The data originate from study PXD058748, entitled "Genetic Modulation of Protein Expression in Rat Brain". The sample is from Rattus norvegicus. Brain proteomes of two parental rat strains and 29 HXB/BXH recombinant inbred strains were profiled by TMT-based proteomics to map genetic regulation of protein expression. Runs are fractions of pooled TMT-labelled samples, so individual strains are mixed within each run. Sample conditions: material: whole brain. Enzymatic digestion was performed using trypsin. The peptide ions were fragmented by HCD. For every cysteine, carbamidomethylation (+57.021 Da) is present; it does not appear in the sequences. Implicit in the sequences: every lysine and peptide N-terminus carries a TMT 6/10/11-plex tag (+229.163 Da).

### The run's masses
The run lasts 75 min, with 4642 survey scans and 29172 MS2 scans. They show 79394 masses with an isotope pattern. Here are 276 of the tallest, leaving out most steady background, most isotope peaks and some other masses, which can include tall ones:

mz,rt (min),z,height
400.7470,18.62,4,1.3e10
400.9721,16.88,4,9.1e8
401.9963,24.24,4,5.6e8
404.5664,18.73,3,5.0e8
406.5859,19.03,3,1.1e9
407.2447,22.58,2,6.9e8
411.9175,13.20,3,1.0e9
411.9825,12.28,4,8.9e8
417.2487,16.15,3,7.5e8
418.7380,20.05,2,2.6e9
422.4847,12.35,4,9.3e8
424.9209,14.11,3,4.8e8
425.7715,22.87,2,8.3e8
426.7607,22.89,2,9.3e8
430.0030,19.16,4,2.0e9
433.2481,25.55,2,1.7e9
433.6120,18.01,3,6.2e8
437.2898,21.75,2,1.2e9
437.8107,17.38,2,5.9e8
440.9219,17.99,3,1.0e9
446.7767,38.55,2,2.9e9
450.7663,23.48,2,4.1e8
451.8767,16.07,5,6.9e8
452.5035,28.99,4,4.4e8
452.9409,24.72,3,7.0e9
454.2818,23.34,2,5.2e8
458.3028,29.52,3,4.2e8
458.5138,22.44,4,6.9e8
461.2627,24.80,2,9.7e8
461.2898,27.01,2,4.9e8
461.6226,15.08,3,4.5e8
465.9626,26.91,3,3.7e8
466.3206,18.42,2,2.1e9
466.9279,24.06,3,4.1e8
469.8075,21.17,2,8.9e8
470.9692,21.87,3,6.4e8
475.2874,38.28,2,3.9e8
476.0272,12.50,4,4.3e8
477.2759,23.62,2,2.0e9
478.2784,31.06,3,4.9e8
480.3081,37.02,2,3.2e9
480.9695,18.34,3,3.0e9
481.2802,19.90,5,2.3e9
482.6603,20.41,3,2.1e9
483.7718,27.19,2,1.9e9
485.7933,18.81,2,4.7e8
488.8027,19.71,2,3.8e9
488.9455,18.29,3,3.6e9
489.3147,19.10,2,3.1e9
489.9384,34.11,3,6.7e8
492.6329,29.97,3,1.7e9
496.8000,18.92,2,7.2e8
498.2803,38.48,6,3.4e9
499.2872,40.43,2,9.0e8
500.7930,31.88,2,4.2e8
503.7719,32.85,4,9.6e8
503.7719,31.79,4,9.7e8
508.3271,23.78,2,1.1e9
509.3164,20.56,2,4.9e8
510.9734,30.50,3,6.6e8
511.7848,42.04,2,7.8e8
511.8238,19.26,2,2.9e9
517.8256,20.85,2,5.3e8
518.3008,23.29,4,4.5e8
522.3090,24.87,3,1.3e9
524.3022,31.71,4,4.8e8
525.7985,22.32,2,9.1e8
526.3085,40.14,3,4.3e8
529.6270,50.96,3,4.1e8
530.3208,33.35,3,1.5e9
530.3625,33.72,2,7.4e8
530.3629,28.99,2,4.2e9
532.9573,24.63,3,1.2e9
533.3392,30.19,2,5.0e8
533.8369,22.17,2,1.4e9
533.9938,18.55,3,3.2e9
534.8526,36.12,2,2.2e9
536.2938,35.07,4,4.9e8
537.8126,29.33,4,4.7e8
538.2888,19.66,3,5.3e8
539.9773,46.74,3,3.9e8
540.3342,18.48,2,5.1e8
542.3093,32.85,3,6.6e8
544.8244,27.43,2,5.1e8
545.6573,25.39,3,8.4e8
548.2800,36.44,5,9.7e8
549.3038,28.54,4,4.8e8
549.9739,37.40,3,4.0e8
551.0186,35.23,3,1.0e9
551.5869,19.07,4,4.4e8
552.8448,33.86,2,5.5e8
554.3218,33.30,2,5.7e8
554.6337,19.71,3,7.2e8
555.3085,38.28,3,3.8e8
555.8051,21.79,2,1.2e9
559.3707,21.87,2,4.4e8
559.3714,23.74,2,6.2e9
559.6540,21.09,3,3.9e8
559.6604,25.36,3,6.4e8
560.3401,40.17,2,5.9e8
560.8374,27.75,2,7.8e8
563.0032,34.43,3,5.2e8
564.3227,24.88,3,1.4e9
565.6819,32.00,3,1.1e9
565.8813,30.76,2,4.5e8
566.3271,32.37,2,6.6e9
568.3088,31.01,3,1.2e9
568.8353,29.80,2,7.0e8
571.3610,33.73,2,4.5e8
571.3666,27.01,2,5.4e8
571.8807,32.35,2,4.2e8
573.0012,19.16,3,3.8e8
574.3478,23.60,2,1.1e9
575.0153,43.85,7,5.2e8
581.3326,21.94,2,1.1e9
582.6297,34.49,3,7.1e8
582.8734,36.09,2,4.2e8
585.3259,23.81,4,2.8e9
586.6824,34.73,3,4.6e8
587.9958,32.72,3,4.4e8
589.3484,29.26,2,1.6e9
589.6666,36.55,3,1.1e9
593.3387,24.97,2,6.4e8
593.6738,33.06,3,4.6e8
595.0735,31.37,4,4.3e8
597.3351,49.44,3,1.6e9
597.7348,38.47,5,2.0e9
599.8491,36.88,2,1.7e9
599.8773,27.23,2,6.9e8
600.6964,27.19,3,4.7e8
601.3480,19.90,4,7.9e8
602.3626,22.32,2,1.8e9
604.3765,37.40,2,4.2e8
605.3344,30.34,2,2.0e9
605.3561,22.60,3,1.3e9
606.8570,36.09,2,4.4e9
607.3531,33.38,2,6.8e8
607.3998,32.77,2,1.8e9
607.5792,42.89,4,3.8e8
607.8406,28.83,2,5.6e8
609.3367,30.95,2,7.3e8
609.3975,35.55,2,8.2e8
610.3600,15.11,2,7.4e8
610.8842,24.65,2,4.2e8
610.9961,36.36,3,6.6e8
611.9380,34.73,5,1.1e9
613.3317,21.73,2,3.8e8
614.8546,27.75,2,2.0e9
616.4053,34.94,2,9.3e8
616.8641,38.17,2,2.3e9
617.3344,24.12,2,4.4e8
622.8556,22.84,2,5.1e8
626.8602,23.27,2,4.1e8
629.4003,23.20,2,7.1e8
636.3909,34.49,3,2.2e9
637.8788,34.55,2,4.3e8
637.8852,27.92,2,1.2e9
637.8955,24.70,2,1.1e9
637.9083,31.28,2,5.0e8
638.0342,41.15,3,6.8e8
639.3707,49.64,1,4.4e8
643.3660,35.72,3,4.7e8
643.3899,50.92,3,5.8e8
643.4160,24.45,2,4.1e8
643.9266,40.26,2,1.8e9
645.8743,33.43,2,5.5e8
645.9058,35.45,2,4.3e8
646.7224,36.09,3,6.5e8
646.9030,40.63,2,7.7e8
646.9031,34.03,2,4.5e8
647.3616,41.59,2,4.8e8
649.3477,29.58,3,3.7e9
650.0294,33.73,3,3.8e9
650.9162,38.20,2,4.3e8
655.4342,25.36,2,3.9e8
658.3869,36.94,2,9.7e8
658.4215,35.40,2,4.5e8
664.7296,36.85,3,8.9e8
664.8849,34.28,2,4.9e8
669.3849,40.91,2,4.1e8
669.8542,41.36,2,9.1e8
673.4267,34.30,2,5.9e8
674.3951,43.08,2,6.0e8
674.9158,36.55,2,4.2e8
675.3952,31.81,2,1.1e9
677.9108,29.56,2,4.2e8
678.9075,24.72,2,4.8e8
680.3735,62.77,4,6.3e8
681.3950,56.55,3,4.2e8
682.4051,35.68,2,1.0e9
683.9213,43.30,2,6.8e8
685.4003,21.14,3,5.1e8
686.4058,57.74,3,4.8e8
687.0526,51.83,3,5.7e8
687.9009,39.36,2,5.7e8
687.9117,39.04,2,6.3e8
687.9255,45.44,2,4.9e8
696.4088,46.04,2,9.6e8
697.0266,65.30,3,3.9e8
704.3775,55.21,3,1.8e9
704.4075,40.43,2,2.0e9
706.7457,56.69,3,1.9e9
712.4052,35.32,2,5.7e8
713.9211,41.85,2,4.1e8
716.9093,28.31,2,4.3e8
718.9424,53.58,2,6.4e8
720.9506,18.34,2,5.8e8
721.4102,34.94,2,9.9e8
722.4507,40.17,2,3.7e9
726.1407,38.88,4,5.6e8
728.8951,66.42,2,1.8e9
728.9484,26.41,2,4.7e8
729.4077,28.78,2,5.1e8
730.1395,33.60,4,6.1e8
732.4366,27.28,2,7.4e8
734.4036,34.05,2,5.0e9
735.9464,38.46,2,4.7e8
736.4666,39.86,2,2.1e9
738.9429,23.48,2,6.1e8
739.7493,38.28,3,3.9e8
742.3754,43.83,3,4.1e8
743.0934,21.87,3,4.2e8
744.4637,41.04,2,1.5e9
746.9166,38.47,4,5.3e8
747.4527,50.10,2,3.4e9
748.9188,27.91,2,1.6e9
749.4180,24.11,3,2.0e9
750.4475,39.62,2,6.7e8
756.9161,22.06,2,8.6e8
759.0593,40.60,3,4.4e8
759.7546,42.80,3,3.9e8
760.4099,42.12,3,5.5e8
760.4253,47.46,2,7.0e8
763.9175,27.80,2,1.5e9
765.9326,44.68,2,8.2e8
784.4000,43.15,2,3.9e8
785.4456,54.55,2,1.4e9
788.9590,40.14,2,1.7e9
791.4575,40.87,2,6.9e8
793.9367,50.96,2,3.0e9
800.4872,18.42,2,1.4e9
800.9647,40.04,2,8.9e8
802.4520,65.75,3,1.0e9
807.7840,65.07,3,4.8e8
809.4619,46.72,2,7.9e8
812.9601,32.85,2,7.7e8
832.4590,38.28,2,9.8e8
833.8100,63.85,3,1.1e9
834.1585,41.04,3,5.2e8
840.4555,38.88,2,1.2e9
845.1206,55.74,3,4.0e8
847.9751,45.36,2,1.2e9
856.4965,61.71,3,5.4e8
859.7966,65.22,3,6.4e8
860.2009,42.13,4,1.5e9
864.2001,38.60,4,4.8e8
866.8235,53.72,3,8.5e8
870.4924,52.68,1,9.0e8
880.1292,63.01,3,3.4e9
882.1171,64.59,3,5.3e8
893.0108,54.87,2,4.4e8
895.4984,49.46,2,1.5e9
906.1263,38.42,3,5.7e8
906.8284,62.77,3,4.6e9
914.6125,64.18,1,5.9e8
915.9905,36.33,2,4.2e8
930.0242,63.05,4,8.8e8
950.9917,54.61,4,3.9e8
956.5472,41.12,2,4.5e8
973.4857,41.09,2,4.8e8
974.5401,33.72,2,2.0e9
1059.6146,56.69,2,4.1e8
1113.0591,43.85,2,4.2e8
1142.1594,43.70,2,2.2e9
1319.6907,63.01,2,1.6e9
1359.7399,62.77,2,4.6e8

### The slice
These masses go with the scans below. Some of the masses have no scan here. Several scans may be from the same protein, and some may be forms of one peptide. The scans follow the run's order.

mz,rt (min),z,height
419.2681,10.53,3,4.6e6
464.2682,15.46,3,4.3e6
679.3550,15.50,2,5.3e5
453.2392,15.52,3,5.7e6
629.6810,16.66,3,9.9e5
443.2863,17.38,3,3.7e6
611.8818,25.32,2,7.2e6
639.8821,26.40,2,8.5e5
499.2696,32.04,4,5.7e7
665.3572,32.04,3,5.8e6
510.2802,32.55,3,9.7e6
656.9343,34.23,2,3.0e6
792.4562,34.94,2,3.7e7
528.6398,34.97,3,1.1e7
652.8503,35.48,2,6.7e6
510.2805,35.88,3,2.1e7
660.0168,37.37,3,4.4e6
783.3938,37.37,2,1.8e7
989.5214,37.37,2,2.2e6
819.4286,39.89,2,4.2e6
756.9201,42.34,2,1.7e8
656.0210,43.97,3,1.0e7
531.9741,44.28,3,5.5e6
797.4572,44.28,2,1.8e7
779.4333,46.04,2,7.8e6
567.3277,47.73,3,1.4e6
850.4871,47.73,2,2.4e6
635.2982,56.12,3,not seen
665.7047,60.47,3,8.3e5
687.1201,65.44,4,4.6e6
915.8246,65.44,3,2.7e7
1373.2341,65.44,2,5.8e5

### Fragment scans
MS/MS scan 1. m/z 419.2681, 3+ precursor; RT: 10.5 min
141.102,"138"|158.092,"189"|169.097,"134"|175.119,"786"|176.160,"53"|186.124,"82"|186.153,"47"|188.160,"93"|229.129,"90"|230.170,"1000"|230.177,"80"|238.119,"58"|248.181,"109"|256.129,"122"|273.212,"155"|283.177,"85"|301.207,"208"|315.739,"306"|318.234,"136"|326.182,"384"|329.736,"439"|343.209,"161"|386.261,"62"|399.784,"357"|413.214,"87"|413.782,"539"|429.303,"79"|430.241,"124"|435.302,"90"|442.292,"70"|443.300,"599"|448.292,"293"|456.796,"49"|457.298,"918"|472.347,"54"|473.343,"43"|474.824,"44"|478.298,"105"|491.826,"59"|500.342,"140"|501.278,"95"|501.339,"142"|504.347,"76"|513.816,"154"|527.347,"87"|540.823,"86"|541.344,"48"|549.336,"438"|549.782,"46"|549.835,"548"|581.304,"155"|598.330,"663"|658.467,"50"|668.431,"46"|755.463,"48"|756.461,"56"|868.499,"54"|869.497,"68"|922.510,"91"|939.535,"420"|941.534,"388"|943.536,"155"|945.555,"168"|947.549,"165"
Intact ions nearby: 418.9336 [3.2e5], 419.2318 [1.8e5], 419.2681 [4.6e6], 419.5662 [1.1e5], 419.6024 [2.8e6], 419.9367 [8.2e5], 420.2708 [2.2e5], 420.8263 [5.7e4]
Call: AKPASPAR - confident
From: Microtubule-associated protein 1A (Map1a, P34926)
Peaks accounted for:
mz,ion
175.12,y1
343.21,y3
430.24,y4
501.28,y5
598.33,y6
478.30,y7++
301.21,b1
658.47,b2
329.74,b2++
413.78,b4++
457.30,b5++
541.34,b7++
158.09,y1-NH3
229.13,y2-NH3
326.18,y3-NH3
413.21,y4-NH3
581.30,y6-NH3
448.29,b5-H2O++
273.21,a1
141.10,internal PA-CO
169.10,internal PA
238.12,internal PAS-H2O
256.13,internal PAS
230.17,intact tag

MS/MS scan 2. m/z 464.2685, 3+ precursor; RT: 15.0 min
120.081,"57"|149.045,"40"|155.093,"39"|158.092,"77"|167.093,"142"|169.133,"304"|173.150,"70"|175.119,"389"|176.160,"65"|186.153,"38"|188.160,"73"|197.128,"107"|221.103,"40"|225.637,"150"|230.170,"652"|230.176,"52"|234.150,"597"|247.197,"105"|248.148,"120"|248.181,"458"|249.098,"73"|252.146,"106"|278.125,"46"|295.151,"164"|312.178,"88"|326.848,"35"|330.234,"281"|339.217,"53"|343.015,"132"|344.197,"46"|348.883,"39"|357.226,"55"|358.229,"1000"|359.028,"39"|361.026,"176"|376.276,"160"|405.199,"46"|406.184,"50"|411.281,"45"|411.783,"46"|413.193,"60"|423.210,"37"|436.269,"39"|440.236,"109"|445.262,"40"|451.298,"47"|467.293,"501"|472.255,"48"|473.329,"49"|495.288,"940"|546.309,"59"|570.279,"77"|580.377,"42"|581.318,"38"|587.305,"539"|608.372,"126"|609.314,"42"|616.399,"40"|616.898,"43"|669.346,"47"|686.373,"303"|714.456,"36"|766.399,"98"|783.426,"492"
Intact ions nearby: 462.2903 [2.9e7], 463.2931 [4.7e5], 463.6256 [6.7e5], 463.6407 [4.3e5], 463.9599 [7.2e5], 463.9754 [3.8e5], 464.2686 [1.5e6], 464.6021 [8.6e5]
Call: QHLPVFQHR - confident
From: Deaminated glutathione amidase (Nit1, Q7TQ94)
Peaks accounted for:
mz,ion
175.12,y1
312.18,y2
440.24,y3
587.31,y4
686.37,y5
783.43,y6
358.23,b1
495.29,b2
248.15,b2++
608.37,b3
158.09,y1-NH3
295.15,y2-NH3
423.21,y3-NH3
570.28,y4-NH3
669.35,y5-NH3
766.40,y6-NH3
330.23,a1
467.29,a2
580.38,a3
169.13,internal PV-CO
197.13,internal PV
344.20,internal PVF
413.19,internal FQH
472.26,internal PVFQ
609.31,internal PVFQH
120.08,immonium F
230.17,intact tag

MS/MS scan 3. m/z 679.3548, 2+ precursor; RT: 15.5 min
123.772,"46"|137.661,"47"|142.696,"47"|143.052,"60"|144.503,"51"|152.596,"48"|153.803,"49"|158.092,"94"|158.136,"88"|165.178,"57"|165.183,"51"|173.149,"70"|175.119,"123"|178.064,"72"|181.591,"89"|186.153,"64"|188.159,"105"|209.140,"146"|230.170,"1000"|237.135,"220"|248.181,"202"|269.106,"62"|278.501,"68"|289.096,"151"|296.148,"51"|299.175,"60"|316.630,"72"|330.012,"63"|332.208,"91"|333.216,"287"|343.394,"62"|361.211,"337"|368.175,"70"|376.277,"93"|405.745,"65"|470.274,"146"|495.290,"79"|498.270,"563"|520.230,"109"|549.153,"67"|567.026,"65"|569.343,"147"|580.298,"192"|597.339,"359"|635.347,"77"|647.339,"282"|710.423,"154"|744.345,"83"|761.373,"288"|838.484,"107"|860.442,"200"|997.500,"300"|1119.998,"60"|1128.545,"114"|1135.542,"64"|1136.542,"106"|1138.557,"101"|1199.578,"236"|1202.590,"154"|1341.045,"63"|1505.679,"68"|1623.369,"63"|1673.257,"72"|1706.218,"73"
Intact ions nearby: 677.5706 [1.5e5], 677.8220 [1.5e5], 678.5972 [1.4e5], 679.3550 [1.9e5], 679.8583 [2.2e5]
Call: MHVLQCQGR - confident
From: Complement component C7 (C7, A0ABK0M8W6)
Peaks accounted for:
mz,ion
175.12,y1
520.23,y4
761.37,y6
860.44,y7
997.50,y8
361.21,b1
498.27,b2
597.34,b3
710.42,b4
838.48,b5
158.09,y1-NH3
744.35,y6-NH3
333.22,a1
470.27,a2
569.34,a3
230.17,intact tag

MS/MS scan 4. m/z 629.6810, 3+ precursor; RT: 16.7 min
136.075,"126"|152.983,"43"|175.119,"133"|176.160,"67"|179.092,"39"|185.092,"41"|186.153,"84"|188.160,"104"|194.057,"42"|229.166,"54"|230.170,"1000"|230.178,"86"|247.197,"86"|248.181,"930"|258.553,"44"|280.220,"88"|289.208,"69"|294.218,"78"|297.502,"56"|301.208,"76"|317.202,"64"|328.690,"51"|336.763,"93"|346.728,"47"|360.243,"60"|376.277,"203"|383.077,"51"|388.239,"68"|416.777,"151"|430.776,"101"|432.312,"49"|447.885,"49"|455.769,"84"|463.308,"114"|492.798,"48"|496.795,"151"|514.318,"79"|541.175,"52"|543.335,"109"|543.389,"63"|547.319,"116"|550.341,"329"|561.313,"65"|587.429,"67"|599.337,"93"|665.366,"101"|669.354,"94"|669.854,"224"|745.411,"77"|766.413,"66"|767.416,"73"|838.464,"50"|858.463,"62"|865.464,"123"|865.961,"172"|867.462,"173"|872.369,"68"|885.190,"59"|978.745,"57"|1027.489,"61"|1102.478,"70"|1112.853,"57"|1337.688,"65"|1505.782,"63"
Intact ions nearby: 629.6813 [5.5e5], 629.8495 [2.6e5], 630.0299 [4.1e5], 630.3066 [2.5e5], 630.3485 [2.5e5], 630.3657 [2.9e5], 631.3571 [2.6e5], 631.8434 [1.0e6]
Call: KLCCTTDSSK - confident
From: Phosphodiesterase (Pde8b, A0A8I5ZTX5)
Peaks accounted for:
mz,ion
376.28,y1
463.31,y2
550.34,y3
665.37,y4
766.41,y5
867.46,y6
1027.49,y7
587.43,b1
294.22,b1++
430.78,b3++
561.31,b5++
1337.69,b7
669.35,b7++
230.17,intact tag

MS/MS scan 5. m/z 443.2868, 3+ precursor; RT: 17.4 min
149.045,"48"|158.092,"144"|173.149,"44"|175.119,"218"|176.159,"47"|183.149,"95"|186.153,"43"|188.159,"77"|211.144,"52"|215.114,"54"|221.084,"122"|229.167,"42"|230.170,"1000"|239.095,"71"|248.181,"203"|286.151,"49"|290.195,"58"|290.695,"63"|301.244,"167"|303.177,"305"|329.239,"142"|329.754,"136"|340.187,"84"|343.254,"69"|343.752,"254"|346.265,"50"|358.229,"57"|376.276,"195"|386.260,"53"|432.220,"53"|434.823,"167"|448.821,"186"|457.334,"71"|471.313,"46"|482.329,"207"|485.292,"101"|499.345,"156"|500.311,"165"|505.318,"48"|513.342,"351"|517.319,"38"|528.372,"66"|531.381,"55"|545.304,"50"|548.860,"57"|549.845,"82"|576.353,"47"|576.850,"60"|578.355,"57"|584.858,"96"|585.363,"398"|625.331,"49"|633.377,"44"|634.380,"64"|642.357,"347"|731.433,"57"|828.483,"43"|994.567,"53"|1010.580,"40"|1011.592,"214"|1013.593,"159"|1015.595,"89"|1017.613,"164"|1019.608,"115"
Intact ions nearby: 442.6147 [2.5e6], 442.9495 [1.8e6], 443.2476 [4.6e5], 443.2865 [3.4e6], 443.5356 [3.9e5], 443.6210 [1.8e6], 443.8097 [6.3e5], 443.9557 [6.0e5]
Call: VKPLEAGR - confident
From: Macrophage colony-stimulating factor 1 receptor (Csf1r, D4ACA7)
Peaks accounted for:
mz,ion
175.12,y1
303.18,y3
432.22,y4
545.30,y5
642.36,y6
500.31,y7++
329.24,b1
343.75,b2++
448.82,b4++
513.34,b5++
548.86,b6++
158.09,y1-NH3
215.11,y2-NH3
286.15,y3-NH3
625.33,y6-NH3
301.24,a1
340.19,internal PLE
230.17,intact tag

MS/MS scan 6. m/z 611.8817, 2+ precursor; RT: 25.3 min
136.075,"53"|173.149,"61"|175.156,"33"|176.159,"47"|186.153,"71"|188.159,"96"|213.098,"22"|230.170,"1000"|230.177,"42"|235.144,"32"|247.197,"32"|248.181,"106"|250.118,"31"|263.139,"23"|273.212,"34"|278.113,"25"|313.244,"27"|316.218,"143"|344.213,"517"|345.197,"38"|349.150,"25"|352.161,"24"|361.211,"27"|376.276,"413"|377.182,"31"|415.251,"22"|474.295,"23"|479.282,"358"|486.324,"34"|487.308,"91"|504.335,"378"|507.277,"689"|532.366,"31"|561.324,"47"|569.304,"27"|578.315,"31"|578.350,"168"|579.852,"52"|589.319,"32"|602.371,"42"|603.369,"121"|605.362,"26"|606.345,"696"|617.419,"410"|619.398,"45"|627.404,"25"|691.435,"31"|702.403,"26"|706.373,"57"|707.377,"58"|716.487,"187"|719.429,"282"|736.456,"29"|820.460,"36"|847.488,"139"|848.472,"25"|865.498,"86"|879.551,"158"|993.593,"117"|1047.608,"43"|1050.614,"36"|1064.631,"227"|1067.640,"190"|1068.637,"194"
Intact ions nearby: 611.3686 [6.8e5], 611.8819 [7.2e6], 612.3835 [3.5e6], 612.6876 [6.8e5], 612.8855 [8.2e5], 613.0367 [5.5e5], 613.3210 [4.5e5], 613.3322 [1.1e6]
Call: NYALVGK - likely
From: Complement component C7 (C7, A0ABK0M8W6), if the peptide is right
Peaks accounted for:
mz,ion
376.28,y1
532.37,y3
716.49,y5
879.55,y6
344.21,b1
507.28,b2
578.32,b3
847.49,b6
316.22,a1
479.28,a2
603.37,precursor-NH3++
136.08,immonium Y
230.17,intact tag

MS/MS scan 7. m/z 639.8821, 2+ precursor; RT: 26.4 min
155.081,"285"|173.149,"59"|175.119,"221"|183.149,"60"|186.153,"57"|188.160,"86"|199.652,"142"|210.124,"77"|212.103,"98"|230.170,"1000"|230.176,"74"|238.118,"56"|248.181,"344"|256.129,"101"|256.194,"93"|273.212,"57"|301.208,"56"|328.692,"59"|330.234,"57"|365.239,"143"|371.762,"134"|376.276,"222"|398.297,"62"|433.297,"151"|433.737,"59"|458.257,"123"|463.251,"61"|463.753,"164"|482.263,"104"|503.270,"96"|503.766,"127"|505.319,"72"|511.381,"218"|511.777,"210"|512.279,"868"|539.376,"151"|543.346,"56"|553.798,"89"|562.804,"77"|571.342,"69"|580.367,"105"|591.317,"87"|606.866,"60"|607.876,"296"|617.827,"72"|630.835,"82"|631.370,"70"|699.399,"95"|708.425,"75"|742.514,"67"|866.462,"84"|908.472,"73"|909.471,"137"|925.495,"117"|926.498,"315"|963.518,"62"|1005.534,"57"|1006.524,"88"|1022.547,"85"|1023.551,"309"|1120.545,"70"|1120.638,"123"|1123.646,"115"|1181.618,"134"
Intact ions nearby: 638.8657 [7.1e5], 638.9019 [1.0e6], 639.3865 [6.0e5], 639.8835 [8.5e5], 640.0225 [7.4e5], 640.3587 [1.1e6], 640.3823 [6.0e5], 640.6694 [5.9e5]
Call: NNLQFGK - probable
From: Macrophage colony-stimulating factor 1 receptor (Csf1r, D4ACA7)
Peaks accounted for:
mz,ion
376.28,y1
433.30,y2
580.37,y3
708.43,y4
458.26,b2
571.34,b3
699.40,b4
543.35,a3
631.37,precursor-NH3++
230.17,intact tag

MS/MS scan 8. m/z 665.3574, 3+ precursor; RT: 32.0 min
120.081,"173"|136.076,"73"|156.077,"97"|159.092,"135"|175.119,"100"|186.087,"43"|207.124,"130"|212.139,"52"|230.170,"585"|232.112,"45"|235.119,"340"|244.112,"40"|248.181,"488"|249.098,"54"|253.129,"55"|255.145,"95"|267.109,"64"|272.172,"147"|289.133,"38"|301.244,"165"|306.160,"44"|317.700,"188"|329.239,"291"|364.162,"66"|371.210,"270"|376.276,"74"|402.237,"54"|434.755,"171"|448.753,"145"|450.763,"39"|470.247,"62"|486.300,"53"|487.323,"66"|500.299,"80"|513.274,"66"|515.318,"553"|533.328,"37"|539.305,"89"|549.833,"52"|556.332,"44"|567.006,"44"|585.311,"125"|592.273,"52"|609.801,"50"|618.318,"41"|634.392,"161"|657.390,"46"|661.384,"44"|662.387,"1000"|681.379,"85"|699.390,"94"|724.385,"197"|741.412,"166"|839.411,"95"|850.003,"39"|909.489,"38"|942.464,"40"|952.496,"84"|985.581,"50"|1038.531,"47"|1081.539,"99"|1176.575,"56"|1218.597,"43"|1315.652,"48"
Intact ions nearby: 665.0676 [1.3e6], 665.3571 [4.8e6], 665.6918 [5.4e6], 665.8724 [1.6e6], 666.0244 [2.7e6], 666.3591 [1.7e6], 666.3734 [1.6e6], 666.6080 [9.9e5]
Call: VWFPHELDGQGARPR - confident
From: Microtubule-associated protein 1A (Map1a, P34926)
Peaks accounted for:
mz,ion
175.12,y1
272.17,y2
556.33,y5
741.41,y7
371.21,y7++
618.32,y11++
329.24,b1
515.32,b2
662.39,b3
448.75,b5++
513.27,b6++
255.15,y2-NH3
539.31,y5-NH3
724.39,y7-NH3
839.41,y8-NH3
952.50,y9-NH3
1081.54,y10-NH3
1218.60,y11-NH3
609.80,y11-NH3++
1315.65,y12-NH3
301.24,a1
487.32,a2
634.39,a3
186.09,internal GQ
207.12,internal PH-CO
235.12,internal PH
249.10,internal HE-H2O
267.11,internal HE
364.16,internal PHE
592.27,internal PHELD
120.08,immonium F
159.09,immonium W
230.17,intact tag

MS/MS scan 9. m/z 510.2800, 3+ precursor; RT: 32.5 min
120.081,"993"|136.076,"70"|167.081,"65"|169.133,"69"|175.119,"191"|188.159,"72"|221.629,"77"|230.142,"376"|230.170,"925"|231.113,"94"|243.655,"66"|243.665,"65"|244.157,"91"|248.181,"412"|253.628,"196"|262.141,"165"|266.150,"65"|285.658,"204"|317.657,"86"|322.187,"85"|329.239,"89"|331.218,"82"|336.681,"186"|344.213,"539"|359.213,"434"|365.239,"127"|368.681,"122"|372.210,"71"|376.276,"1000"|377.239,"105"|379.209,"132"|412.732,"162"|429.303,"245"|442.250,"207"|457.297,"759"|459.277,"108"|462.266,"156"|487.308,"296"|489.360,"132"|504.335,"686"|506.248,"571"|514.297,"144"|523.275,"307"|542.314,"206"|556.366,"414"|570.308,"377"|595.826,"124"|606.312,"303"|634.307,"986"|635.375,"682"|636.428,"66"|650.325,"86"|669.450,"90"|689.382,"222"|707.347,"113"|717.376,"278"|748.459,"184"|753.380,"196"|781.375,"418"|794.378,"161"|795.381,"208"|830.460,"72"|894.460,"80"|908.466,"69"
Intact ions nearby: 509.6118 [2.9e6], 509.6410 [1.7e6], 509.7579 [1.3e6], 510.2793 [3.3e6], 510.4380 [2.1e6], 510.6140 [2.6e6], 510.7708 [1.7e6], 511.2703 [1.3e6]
Call: EM[+15.9949]QFLMQK - confident
From: Microtubule-associated protein 1A (Map1a, P34926)
Peaks accounted for:
mz,ion
376.28,y1
504.34,y2
635.38,y3
748.46,y4
359.21,b1
506.25,b2
634.31,b3
781.38,b4
894.46,b5
487.31,y2-NH3
244.16,y2-NH3++
442.25,b2-CH4SO
570.31,b3-CH4SO
717.38,b4-CH4SO
830.46,b5-CH4SO
331.22,a1
606.31,a3
753.38,a4
120.08,immonium F
230.17,intact tag

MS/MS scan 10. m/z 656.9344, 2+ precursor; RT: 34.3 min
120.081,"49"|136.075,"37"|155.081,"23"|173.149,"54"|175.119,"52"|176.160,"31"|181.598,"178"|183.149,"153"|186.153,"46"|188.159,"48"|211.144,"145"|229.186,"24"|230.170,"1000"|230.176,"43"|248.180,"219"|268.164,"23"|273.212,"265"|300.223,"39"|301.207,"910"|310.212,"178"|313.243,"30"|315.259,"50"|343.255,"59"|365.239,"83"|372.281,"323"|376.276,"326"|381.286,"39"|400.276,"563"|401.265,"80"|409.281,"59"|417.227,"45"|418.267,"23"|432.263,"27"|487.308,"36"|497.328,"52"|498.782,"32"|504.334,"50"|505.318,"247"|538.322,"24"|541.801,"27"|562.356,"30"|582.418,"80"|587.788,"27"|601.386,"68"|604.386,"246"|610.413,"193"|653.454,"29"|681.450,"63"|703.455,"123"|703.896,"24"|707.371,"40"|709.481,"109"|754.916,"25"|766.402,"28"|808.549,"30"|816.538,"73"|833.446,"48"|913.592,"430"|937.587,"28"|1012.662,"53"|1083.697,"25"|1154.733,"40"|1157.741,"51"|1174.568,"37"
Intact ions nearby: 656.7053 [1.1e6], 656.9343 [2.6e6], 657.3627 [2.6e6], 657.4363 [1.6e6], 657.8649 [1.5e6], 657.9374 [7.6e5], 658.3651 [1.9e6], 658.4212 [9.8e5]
Call: AVPLVVEK - confident
From: Unconventional myosin-IXa (Myo9a, Q9Z1N3)
Peaks accounted for:
mz,ion
376.28,y1
505.32,y2
604.39,y3
703.46,y4
816.54,y5
913.59,y6
1012.66,y7
301.21,b1
400.28,b2
497.33,b3
610.41,b4
709.48,b5
808.55,b6
937.59,b7
487.31,y2-H2O
273.21,a1
372.28,a2
582.42,a4
183.15,internal PL-CO
211.14,internal PL
310.21,internal VPL
409.28,internal VPLV
538.32,internal PLVVE
230.17,intact tag

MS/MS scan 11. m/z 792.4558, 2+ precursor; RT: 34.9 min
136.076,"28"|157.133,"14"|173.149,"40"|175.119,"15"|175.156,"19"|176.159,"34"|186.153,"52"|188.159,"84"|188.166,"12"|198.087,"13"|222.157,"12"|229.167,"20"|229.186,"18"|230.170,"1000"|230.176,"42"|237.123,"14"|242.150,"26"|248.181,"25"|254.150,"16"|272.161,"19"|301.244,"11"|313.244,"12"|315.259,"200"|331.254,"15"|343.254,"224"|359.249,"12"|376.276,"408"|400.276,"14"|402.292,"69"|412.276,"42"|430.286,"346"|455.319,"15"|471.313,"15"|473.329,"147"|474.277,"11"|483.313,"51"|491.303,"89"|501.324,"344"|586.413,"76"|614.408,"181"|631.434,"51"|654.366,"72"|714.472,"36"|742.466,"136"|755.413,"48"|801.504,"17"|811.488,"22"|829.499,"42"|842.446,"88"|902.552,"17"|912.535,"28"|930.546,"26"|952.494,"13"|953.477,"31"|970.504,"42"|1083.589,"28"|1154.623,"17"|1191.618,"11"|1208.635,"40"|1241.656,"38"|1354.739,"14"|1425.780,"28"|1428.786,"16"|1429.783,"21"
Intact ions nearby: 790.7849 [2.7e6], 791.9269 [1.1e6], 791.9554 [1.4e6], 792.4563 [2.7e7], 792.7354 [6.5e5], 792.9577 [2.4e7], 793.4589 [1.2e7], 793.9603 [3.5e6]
Call: LSALQSTYDK - confident
From: Early endosome antigen 1 (Eea1, A0A8I6AIN6)
Peaks accounted for:
mz,ion
376.28,y1
491.30,y2
654.37,y3
755.41,y4
842.45,y5
970.50,y6
1083.59,y7
1154.62,y8
1241.66,y9
343.25,b1
430.29,b2
501.32,b3
614.41,b4
742.47,b5
829.50,b6
930.55,b7
1208.64,b9
359.25,y1-NH3
474.28,y2-NH3
952.49,y6-H2O
953.48,y6-NH3
412.28,b2-H2O
483.31,b3-H2O
811.49,b6-H2O
912.54,b7-H2O
1191.62,b9-NH3
315.26,a1
402.29,a2
473.33,a3
586.41,a4
714.47,a5
801.50,a6
902.55,a7
242.15,internal LQ
254.15,internal SAL-H2O
272.16,internal SAL
136.08,immonium Y
230.17,intact tag

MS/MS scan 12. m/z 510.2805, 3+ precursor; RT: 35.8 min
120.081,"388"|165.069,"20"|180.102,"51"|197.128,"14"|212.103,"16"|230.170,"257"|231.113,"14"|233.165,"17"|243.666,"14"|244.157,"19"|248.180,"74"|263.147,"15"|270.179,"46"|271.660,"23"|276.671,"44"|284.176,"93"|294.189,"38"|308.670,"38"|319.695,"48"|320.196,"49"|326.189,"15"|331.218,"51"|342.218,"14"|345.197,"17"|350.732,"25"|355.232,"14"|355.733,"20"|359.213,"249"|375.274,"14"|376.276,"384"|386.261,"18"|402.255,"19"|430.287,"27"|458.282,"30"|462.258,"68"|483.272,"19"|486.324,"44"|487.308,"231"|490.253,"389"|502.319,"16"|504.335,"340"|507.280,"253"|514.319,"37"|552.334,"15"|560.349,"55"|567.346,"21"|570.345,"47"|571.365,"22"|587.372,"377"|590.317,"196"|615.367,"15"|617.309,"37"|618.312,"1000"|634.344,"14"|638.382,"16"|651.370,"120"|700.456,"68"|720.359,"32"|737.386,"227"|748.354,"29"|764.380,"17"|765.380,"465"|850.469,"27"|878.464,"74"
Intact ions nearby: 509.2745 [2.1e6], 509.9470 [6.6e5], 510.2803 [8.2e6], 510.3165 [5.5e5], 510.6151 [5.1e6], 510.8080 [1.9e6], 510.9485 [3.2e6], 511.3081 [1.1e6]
The same precursor as scan 9, but 3 min later. A modification may sit on another residue here, which would move the fragments between the two sites. Shared peaks include that scan's b1, y1 and y2.
Call: EMQFLM[+15.9949]QK - confident
From: Microtubule-associated protein 1A (Map1a, P34926)
Peaks accounted for:
mz,ion
376.28,y1
504.34,y2
651.37,y3
326.19,y3++
359.21,b1
490.25,b2
618.31,b3
765.38,b4
878.46,b5
486.32,y2-H2O
487.31,y2-NH3
244.16,y2-NH3++
587.37,y3-CH4SO
634.34,y3-NH3
294.19,y3-CH4SO++
700.46,y4-CH4SO
748.35,b4-NH3
331.22,a1
462.26,a2
590.32,a3
737.39,a4
850.47,a5
120.08,immonium F
230.17,intact tag

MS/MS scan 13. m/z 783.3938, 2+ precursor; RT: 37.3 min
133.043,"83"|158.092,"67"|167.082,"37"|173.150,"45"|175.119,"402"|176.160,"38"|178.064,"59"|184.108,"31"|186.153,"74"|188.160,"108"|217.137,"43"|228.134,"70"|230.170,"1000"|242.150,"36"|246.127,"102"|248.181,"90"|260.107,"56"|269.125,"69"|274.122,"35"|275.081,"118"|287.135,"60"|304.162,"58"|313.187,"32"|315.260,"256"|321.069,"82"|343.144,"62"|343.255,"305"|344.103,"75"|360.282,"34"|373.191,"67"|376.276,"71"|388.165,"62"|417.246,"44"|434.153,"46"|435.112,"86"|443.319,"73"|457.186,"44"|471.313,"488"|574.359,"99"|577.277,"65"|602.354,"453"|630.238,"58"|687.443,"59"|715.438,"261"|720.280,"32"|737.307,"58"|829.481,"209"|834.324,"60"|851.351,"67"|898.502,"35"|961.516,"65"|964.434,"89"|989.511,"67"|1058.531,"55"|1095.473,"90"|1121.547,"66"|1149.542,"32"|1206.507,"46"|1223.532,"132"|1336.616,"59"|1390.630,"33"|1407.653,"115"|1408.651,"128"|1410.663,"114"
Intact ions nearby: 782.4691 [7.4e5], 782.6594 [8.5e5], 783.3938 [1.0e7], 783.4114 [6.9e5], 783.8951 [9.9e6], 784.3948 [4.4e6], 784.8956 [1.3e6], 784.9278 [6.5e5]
Call: LQMLNCCIER - confident
From: Rab3 GTPase-activating protein catalytic subunit (rCG_46526, A6IBW4)
Peaks accounted for:
mz,ion
175.12,y1
304.16,y2
417.25,y3
577.28,y4
737.31,y5
851.35,y6
964.43,y7
1095.47,y8
1223.53,y9
343.26,b1
471.31,b2
602.35,b3
715.44,b4
829.48,b5
989.51,b6
1149.54,b7
158.09,y1-NH3
287.14,y2-NH3
720.28,y5-NH3
834.32,y6-NH3
1206.51,y9-NH3
315.26,a1
443.32,a2
574.36,a3
687.44,a4
961.52,a6
1121.55,a7
228.13,internal LN
246.13,internal CI-CO
260.11,internal QM
274.12,internal CI
275.08,internal NC
321.07,internal CC
373.19,internal QML
388.17,internal LNC
434.15,internal CCI
435.11,internal NCC
133.04,immonium C(cam)
230.17,intact tag

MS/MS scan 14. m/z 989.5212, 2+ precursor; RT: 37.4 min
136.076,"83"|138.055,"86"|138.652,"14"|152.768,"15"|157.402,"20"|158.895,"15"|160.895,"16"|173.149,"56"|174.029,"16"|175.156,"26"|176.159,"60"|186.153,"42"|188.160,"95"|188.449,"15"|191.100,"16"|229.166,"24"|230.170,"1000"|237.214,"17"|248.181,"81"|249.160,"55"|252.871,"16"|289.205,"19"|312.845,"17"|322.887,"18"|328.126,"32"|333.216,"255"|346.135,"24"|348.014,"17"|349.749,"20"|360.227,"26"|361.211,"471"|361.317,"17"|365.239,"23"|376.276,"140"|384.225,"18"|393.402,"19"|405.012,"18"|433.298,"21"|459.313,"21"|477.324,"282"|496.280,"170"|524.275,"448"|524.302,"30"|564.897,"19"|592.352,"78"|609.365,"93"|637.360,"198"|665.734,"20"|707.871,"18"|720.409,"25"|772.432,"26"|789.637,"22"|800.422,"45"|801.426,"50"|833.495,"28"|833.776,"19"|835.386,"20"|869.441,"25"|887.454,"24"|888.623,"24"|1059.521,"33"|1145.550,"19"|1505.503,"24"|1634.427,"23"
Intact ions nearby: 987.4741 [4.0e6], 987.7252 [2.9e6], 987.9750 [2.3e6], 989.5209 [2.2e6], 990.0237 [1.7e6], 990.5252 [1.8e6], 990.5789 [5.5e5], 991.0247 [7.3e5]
Call: MYIYSGNSLQDTK - confident
From: Phagosome assembly factor 1 (Phaf1, O08654)
Peaks accounted for:
mz,ion
376.28,y1
477.32,y2
592.35,y3
720.41,y4
833.50,y5
361.21,b1
524.28,b2
637.36,b3
800.42,b4
887.45,b5
1145.55,b8
459.31,y2-H2O
869.44,b5-H2O
333.22,a1
496.28,a2
609.37,a3
772.43,a4
346.14,internal SGNS
136.08,immonium Y
230.17,intact tag

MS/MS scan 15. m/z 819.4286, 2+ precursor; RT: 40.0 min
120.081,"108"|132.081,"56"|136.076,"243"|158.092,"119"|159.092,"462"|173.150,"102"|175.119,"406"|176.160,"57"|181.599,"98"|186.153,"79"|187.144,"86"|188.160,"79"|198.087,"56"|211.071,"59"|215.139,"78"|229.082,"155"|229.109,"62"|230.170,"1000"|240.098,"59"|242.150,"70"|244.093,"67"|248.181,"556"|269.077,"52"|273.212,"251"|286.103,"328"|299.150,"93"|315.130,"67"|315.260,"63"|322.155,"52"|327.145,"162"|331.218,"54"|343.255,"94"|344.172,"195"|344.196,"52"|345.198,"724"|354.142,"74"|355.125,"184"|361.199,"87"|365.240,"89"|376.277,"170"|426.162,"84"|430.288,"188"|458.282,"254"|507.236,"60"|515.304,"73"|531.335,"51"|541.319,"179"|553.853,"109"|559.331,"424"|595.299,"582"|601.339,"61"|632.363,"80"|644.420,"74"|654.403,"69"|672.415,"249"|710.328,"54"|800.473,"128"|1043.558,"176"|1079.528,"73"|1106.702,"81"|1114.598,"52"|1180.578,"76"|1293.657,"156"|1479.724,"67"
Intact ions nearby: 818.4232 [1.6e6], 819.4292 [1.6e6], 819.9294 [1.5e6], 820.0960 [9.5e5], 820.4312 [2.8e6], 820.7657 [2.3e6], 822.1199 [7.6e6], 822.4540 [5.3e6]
Call: DITLQQDAYWR - confident
From: Microtubule-associated protein 1A (Map1a, P34926)
Peaks accounted for:
mz,ion
175.12,y1
361.20,y2
595.30,y4
710.33,y5
1079.53,y8
1180.58,y9
1293.66,y10
345.20,b1
458.28,b2
559.33,b3
672.42,b4
800.47,b5
1043.56,b7
1114.60,b8
158.09,y1-NH3
344.17,y2-NH3
507.24,y3-NH3
541.32,b3-H2O
654.40,b4-H2O
430.29,a2
531.34,a3
644.42,a4
187.14,internal IT-CO
215.14,internal IT
242.15,internal LQ
244.09,internal QD
315.13,internal QDA
136.08,immonium Y
159.09,immonium W
230.17,intact tag

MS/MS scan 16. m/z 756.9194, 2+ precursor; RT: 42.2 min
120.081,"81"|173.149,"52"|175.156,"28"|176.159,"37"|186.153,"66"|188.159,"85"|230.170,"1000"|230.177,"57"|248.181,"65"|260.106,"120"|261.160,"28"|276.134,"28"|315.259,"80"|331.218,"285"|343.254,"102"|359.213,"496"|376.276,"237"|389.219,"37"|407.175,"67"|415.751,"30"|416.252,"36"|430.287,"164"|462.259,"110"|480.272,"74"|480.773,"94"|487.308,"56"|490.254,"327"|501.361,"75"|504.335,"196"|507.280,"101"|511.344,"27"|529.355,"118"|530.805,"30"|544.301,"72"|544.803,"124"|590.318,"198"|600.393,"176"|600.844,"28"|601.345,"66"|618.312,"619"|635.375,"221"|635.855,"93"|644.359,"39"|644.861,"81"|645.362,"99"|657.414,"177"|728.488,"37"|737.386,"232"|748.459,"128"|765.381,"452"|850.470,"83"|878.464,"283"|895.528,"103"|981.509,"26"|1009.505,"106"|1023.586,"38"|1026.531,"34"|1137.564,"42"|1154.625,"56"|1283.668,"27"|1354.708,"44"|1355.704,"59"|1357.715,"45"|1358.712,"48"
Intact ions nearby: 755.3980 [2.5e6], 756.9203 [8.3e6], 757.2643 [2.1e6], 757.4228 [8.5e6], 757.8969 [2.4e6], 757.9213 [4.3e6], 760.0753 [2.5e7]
Relative to scan 9, this peptide measures about 15.99 Da lighter. Recurring here: that scan's b1, y1, y2, y3 and y4. Moved by the same mass: that scan's b2 to 490.25, b3 to 618.31, b4 to 765.38, b5 to 878.46.
Call: EMQFLMQK - confident
From: Microtubule-associated protein 1A (Map1a, P34926)
Peaks accounted for:
mz,ion
376.28,y1
504.34,y2
635.38,y3
748.46,y4
895.53,y5
1023.59,y6
1154.63,y7
359.21,b1
490.25,b2
618.31,b3
765.38,b4
878.46,b5
1009.51,b6
1137.56,b7
487.31,y2-NH3
331.22,a1
462.26,a2
590.32,a3
737.39,a4
850.47,a5
981.51,a6
260.11,internal MQ
261.16,internal FL
276.13,internal QF
389.22,internal QFL
407.18,internal MQF
120.08,immonium F
230.17,intact tag

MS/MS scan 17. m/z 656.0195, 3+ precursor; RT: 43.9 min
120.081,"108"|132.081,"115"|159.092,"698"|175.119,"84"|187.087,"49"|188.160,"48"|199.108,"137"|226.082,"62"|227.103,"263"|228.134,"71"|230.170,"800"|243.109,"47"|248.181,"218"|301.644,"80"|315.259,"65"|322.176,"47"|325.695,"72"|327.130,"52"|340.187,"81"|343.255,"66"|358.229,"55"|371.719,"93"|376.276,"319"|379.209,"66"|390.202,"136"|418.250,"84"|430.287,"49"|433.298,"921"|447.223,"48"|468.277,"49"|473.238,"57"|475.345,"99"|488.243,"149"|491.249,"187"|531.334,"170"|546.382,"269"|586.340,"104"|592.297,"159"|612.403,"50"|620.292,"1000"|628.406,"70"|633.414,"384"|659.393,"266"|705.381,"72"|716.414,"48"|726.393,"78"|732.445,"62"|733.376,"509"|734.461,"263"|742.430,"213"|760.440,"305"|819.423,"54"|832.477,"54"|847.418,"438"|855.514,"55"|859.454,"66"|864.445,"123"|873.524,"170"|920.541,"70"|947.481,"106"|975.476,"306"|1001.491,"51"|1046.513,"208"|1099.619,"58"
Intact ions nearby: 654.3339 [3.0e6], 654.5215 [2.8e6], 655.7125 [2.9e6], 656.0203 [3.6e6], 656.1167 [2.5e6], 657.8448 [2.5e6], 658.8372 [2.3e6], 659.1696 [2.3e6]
Call: CTELNQAWTSLGK - confident
From: Spectrin alpha chain, non-erythrocytic 1 (Sptan1, P16086)
Peaks accounted for:
mz,ion
376.28,y1
433.30,y2
546.38,y3
633.41,y4
734.46,y5
920.54,y6
390.20,b1
491.25,b2
620.29,b3
733.38,b4
847.42,b5
975.48,b6
1046.51,b7
473.24,b2-H2O
592.30,a3
705.38,a4
819.42,a5
947.48,a6
228.13,internal LN
243.11,internal NQ
159.09,immonium W
230.17,intact tag

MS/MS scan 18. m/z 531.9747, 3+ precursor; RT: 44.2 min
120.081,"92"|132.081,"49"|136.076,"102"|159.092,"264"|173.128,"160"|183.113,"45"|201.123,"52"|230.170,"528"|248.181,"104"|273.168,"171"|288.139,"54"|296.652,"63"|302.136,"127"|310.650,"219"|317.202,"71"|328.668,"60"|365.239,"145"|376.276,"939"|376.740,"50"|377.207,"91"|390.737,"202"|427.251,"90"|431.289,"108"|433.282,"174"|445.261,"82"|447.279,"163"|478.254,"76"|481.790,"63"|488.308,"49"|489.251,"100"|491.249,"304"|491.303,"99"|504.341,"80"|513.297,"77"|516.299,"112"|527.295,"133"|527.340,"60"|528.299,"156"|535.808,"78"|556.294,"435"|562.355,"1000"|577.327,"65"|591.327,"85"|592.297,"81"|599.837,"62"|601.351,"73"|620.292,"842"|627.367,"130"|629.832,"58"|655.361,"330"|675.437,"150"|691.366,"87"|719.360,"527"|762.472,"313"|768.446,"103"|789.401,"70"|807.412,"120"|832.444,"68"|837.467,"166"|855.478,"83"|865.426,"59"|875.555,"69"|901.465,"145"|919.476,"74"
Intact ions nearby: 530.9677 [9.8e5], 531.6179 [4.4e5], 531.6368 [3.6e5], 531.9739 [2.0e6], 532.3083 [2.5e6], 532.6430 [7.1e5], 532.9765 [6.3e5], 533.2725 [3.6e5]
Call: M[+15.9949]NEVISLWK - confident
From: Spectrin alpha chain, non-erythrocytic 1 (Sptan1, P16086)
Peaks accounted for:
mz,ion
376.28,y1
562.36,y2
675.44,y3
762.47,y4
875.56,y5
377.21,b1
491.25,b2
620.29,b3
719.36,b4
832.44,b5
919.48,b6
273.17,y2-NH3++
427.25,b2-CH4SO
556.29,b3-CH4SO
655.36,b4-CH4SO
768.45,b5-CH4SO
855.48,b6-CH4SO
901.47,b6-H2O
592.30,a3
691.37,a4
173.13,internal IS-CO
183.11,internal IS-H2O
201.12,internal IS
159.09,immonium W
230.17,intact tag

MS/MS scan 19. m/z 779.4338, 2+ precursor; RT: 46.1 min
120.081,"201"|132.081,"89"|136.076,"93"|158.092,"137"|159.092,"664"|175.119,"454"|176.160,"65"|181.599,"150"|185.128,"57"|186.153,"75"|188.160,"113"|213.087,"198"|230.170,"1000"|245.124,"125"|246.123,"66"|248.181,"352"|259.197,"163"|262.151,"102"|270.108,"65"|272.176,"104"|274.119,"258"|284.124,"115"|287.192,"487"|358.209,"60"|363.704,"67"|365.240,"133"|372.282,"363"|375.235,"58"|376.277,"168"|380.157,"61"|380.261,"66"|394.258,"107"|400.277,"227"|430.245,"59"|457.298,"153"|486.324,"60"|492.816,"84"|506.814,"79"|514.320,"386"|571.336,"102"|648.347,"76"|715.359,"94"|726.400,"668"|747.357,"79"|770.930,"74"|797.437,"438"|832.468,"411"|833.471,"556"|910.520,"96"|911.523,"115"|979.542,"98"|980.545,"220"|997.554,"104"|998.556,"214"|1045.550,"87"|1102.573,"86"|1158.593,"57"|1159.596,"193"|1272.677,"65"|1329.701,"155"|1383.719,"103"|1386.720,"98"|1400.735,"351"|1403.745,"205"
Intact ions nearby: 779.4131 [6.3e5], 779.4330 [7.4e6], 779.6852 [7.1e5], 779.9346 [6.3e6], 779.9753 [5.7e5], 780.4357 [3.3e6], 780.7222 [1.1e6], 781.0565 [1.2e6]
Call: GLGGPDAISWISR - confident
From: Deoxyhypusine hydroxylase (Dohh, Q5PPJ4)
Peaks accounted for:
mz,ion
175.12,y1
262.15,y2
375.24,y3
648.35,y5
832.47,y7
1158.59,y11
287.19,b1
400.28,b2
457.30,b3
514.32,b4
726.40,b6
797.44,b7
910.52,b8
997.55,b9
158.09,y1-NH3
245.12,y2-NH3
358.21,y3-NH3
979.54,b9-H2O
259.20,a1
372.28,a2
486.32,a4
185.13,internal AI
213.09,internal PD
246.12,internal SW-CO
270.11,internal GPD
274.12,internal SW
284.12,internal PDA
159.09,immonium W
230.17,intact tag

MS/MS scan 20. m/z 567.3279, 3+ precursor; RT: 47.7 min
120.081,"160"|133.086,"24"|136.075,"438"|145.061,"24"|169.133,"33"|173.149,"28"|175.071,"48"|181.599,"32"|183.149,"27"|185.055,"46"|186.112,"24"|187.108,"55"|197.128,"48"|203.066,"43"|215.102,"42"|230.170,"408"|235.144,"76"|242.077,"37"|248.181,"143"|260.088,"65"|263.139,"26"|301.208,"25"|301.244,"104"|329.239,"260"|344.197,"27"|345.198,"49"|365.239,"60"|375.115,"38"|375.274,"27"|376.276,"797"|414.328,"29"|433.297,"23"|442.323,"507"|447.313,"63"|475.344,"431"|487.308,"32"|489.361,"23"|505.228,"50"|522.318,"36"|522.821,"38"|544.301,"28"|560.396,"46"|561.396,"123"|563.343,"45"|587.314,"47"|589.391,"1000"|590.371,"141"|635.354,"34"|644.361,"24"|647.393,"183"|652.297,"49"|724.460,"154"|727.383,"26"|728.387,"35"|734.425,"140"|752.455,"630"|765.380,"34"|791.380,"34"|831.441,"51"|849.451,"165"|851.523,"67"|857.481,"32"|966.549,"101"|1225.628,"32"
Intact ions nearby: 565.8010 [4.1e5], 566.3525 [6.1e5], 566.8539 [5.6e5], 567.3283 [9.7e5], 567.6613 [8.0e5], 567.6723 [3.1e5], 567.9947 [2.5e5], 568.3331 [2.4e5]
Call: VLFYVDSGDVK - confident
From: Complement component C7 (C7, A0ABK0M8W6)
Peaks accounted for:
mz,ion
376.28,y1
475.34,y2
590.37,y3
647.39,y4
734.43,y5
849.45,y6
329.24,b1
442.32,b2
589.39,b3
752.46,b4
851.52,b5
966.55,b6
1225.63,b9
831.44,y6-H2O
301.24,a1
414.33,a2
561.40,a3
724.46,a4
145.06,internal SG
175.07,internal DS-CO
185.06,internal DS-H2O
187.11,internal VD-CO
203.07,internal DS
215.10,internal VD
235.14,internal YV-CO
242.08,internal DSG-H2O
260.09,internal DSG
263.14,internal YV
375.12,internal DSGD
120.08,immonium F
136.08,immonium Y
230.17,intact tag

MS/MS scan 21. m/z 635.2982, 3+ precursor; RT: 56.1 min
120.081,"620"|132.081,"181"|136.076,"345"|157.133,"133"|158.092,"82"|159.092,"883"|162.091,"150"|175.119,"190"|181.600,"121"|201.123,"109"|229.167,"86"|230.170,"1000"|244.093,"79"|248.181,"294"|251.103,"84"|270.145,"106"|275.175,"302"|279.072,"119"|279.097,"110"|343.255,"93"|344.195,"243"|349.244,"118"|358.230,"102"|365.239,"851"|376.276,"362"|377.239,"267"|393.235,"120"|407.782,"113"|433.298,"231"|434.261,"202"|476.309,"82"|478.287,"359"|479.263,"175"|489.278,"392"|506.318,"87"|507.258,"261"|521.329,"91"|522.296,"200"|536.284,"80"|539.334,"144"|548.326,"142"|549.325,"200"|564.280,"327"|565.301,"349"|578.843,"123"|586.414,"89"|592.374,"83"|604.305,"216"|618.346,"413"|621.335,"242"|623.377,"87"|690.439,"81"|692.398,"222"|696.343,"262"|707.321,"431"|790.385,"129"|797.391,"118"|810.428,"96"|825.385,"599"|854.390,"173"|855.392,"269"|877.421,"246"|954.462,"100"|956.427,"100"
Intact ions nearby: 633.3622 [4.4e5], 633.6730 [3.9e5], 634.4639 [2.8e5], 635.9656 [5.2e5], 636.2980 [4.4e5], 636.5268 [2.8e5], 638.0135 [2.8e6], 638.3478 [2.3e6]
Call: GFMMEMASWDGGISR - probable
From: FERRY endosomal RAB5 effector complex subunit 3 (Ferry3, D4A770)
Peaks accounted for:
mz,ion
175.12,y1
489.28,y5
604.31,y6
790.39,y7
877.42,y8
434.26,b2
565.30,b3
696.34,b4
825.39,b5
956.43,b6
158.09,y1-NH3
797.39,a5
120.08,immonium F
159.09,immonium W
230.17,intact tag

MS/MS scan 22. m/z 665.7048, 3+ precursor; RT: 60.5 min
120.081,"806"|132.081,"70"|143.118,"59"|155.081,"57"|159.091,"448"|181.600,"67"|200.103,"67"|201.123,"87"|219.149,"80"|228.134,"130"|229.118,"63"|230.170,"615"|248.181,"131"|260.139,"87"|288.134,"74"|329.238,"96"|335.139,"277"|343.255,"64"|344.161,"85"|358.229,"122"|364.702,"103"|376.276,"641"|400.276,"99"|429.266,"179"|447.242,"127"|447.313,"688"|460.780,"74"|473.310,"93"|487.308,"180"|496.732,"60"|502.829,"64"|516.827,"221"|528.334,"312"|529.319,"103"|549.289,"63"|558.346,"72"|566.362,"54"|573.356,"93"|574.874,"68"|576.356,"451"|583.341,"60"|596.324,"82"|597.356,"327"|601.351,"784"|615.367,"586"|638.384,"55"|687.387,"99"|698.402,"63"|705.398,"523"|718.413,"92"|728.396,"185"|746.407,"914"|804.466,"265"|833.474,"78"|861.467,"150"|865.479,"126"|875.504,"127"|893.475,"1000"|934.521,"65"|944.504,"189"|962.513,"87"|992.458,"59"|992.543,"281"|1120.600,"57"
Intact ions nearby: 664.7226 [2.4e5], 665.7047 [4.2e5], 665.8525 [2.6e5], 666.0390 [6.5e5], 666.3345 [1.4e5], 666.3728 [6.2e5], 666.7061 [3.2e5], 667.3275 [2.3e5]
Call: QAVSMFVQAVEEAK - confident
From: Alpha-aminoadipic semialdehyde dehydrogenase (Aldh7a1, Q64057)
Peaks accounted for:
mz,ion
376.28,y1
447.31,y2
576.36,y3
705.40,y4
804.47,y5
875.50,y6
358.23,b1
429.27,b2
528.33,b3
615.37,b4
746.41,b5
893.48,b6
992.54,b7
1120.60,b8
558.35,y3-H2O
687.39,y4-H2O
597.36,b4-H2O
728.40,b5-H2O
718.41,a5
865.48,a6
200.10,internal QA
201.12,internal VE-CO
228.13,internal VQ
229.12,internal VE
120.08,immonium F
230.17,intact tag

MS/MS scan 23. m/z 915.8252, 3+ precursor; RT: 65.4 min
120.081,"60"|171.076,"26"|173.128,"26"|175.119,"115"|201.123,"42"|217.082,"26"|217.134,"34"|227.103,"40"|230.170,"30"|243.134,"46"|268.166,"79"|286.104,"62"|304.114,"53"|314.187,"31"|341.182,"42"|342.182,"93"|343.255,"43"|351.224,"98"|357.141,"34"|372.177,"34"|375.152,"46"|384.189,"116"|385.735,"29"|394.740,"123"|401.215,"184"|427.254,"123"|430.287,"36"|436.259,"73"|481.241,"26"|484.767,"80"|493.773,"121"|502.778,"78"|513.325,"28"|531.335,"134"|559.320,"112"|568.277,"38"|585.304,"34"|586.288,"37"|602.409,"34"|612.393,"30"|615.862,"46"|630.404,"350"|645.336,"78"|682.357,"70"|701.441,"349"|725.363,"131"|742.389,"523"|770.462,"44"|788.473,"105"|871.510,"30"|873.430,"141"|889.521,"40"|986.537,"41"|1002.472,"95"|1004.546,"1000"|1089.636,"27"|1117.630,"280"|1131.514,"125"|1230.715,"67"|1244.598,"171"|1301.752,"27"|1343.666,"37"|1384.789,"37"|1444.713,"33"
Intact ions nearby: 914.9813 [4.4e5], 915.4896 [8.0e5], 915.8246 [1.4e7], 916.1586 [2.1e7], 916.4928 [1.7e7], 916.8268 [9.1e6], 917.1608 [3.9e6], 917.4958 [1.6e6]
Call: LSTVASTDILATVLEEMPPFPER - confident
From: AP-2 complex subunit alpha-2 (Ap2a2, P18484)
Peaks accounted for:
mz,ion
175.12,y1
401.22,y3
645.34,y5
742.39,y6
873.43,y7
1002.47,y8
1131.51,y9
1244.60,y10
1343.67,y11
1444.71,y12
343.26,b1
430.29,b2
531.34,b3
630.40,b4
701.44,b5
788.47,b6
889.52,b7
1004.55,b8
1117.63,b9
1230.72,b10
1301.75,b11
384.19,y3-NH3
725.36,y6-NH3
513.33,b3-H2O
612.39,b4-H2O
770.46,b6-H2O
871.51,b7-H2O
986.54,b8-H2O
1384.79,b12-H2O
602.41,a4
1089.64,a9
173.13,internal TV-CO
201.12,internal TV
217.08,internal TD
227.10,internal PE
243.13,internal LE
286.10,internal STD-H2O
304.11,internal STD
342.18,internal PPF
372.18,internal LEE
375.15,internal ASTD
568.28,internal PPFPE
120.08,immonium F
230.17,intact tag

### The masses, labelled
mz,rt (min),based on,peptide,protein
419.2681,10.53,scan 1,AKPASPAR,Map1a
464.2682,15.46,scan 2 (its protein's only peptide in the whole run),QHLPVFQHR,Nit1 (rests on one peptide)
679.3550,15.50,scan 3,MHVLQCQGR,Complement component C7 (A0ABK0M8W6)
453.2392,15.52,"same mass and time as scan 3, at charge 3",MHVLQCQGR,Complement component C7 (A0ABK0M8W6)
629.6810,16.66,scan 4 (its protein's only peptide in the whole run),KLCCTTDSSK,Pde8b (rests on one peptide)
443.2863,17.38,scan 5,VKPLEAGR,Csf1r
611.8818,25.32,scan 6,NYALVGK (uncertain),"Complement component C7 (A0ABK0M8W6), if the peptide is right"
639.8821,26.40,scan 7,NNLQFGK,Csf1r
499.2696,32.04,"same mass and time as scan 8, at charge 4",VWFPHELDGQGARPR,Map1a
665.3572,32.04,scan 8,VWFPHELDGQGARPR,Map1a
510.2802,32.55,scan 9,EM[+15.9949]QFLMQK,Map1a
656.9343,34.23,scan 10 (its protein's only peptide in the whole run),AVPLVVEK,Myo9a (rests on one peptide)
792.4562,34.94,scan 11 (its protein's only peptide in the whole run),LSALQSTYDK,Eea1 (rests on one peptide)
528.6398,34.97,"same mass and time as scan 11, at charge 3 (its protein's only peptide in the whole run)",LSALQSTYDK,Eea1 (rests on one peptide)
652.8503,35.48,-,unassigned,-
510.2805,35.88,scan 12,EMQFLM[+15.9949]QK,Map1a
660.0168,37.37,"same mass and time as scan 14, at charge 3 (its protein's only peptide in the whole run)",MYIYSGNSLQDTK,Phaf1 (rests on one peptide)
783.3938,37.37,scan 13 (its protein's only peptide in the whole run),LQMLNCCIER,Rab3 GTPase-activating protein catalytic subunit (A6IBW4) (rests on one peptide)
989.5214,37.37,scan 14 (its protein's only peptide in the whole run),MYIYSGNSLQDTK,Phaf1 (rests on one peptide)
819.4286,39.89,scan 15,DITLQQDAYWR,Map1a
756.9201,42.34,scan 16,EMQFLMQK,Map1a
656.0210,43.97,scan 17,CTELNQAWTSLGK,Sptan1
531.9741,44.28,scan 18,M[+15.9949]NEVISLWK,Sptan1
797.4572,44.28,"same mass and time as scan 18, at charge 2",M[+15.9949]NEVISLWK,Sptan1
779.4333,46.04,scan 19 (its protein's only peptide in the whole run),GLGGPDAISWISR,Dohh (rests on one peptide)
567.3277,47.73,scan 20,VLFYVDSGDVK,Complement component C7 (A0ABK0M8W6)
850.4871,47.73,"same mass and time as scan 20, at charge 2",VLFYVDSGDVK,Complement component C7 (A0ABK0M8W6)
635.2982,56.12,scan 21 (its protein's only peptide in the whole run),GFMMEMASWDGGISR,Ferry3 (rests on one peptide)
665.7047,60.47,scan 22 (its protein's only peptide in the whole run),QAVSMFVQAVEEAK,Aldh7a1 (rests on one peptide)
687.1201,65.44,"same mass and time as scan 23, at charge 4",LSTVASTDILATVLEEMPPFPER,Ap2a2
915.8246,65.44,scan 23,LSTVASTDILATVLEEMPPFPER,Ap2a2
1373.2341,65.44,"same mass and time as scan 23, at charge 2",LSTVASTDILATVLEEMPPFPER,Ap2a2

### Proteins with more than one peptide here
- Scans 1, 8, 9, 12, 15 and 16: 4 peptides of Microtubule-associated protein 1A (Map1a, P34926). These scans cover residues 211-218, 1655-1665, 1673-1687 and 2584-2591 of its 2774 residues.
- Scans 3 and 20: 2 peptides of Complement component C7 (C7, A0ABK0M8W6). These scans cover residues 294-304 and 726-734 of its 824 residues. Scan 6 may belong here too.
- Scans 5 and 7: 2 peptides of Macrophage colony-stimulating factor 1 receptor (Csf1r, D4ACA7). These scans cover residues 413-420 and 622-628 of its 1022 residues.
- Scans 17 and 18: 2 peptides of Spectrin alpha chain, non-erythrocytic 1 (Sptan1, P16086). These scans cover residues 653-661 and 1314-1326 of its 2472 residues.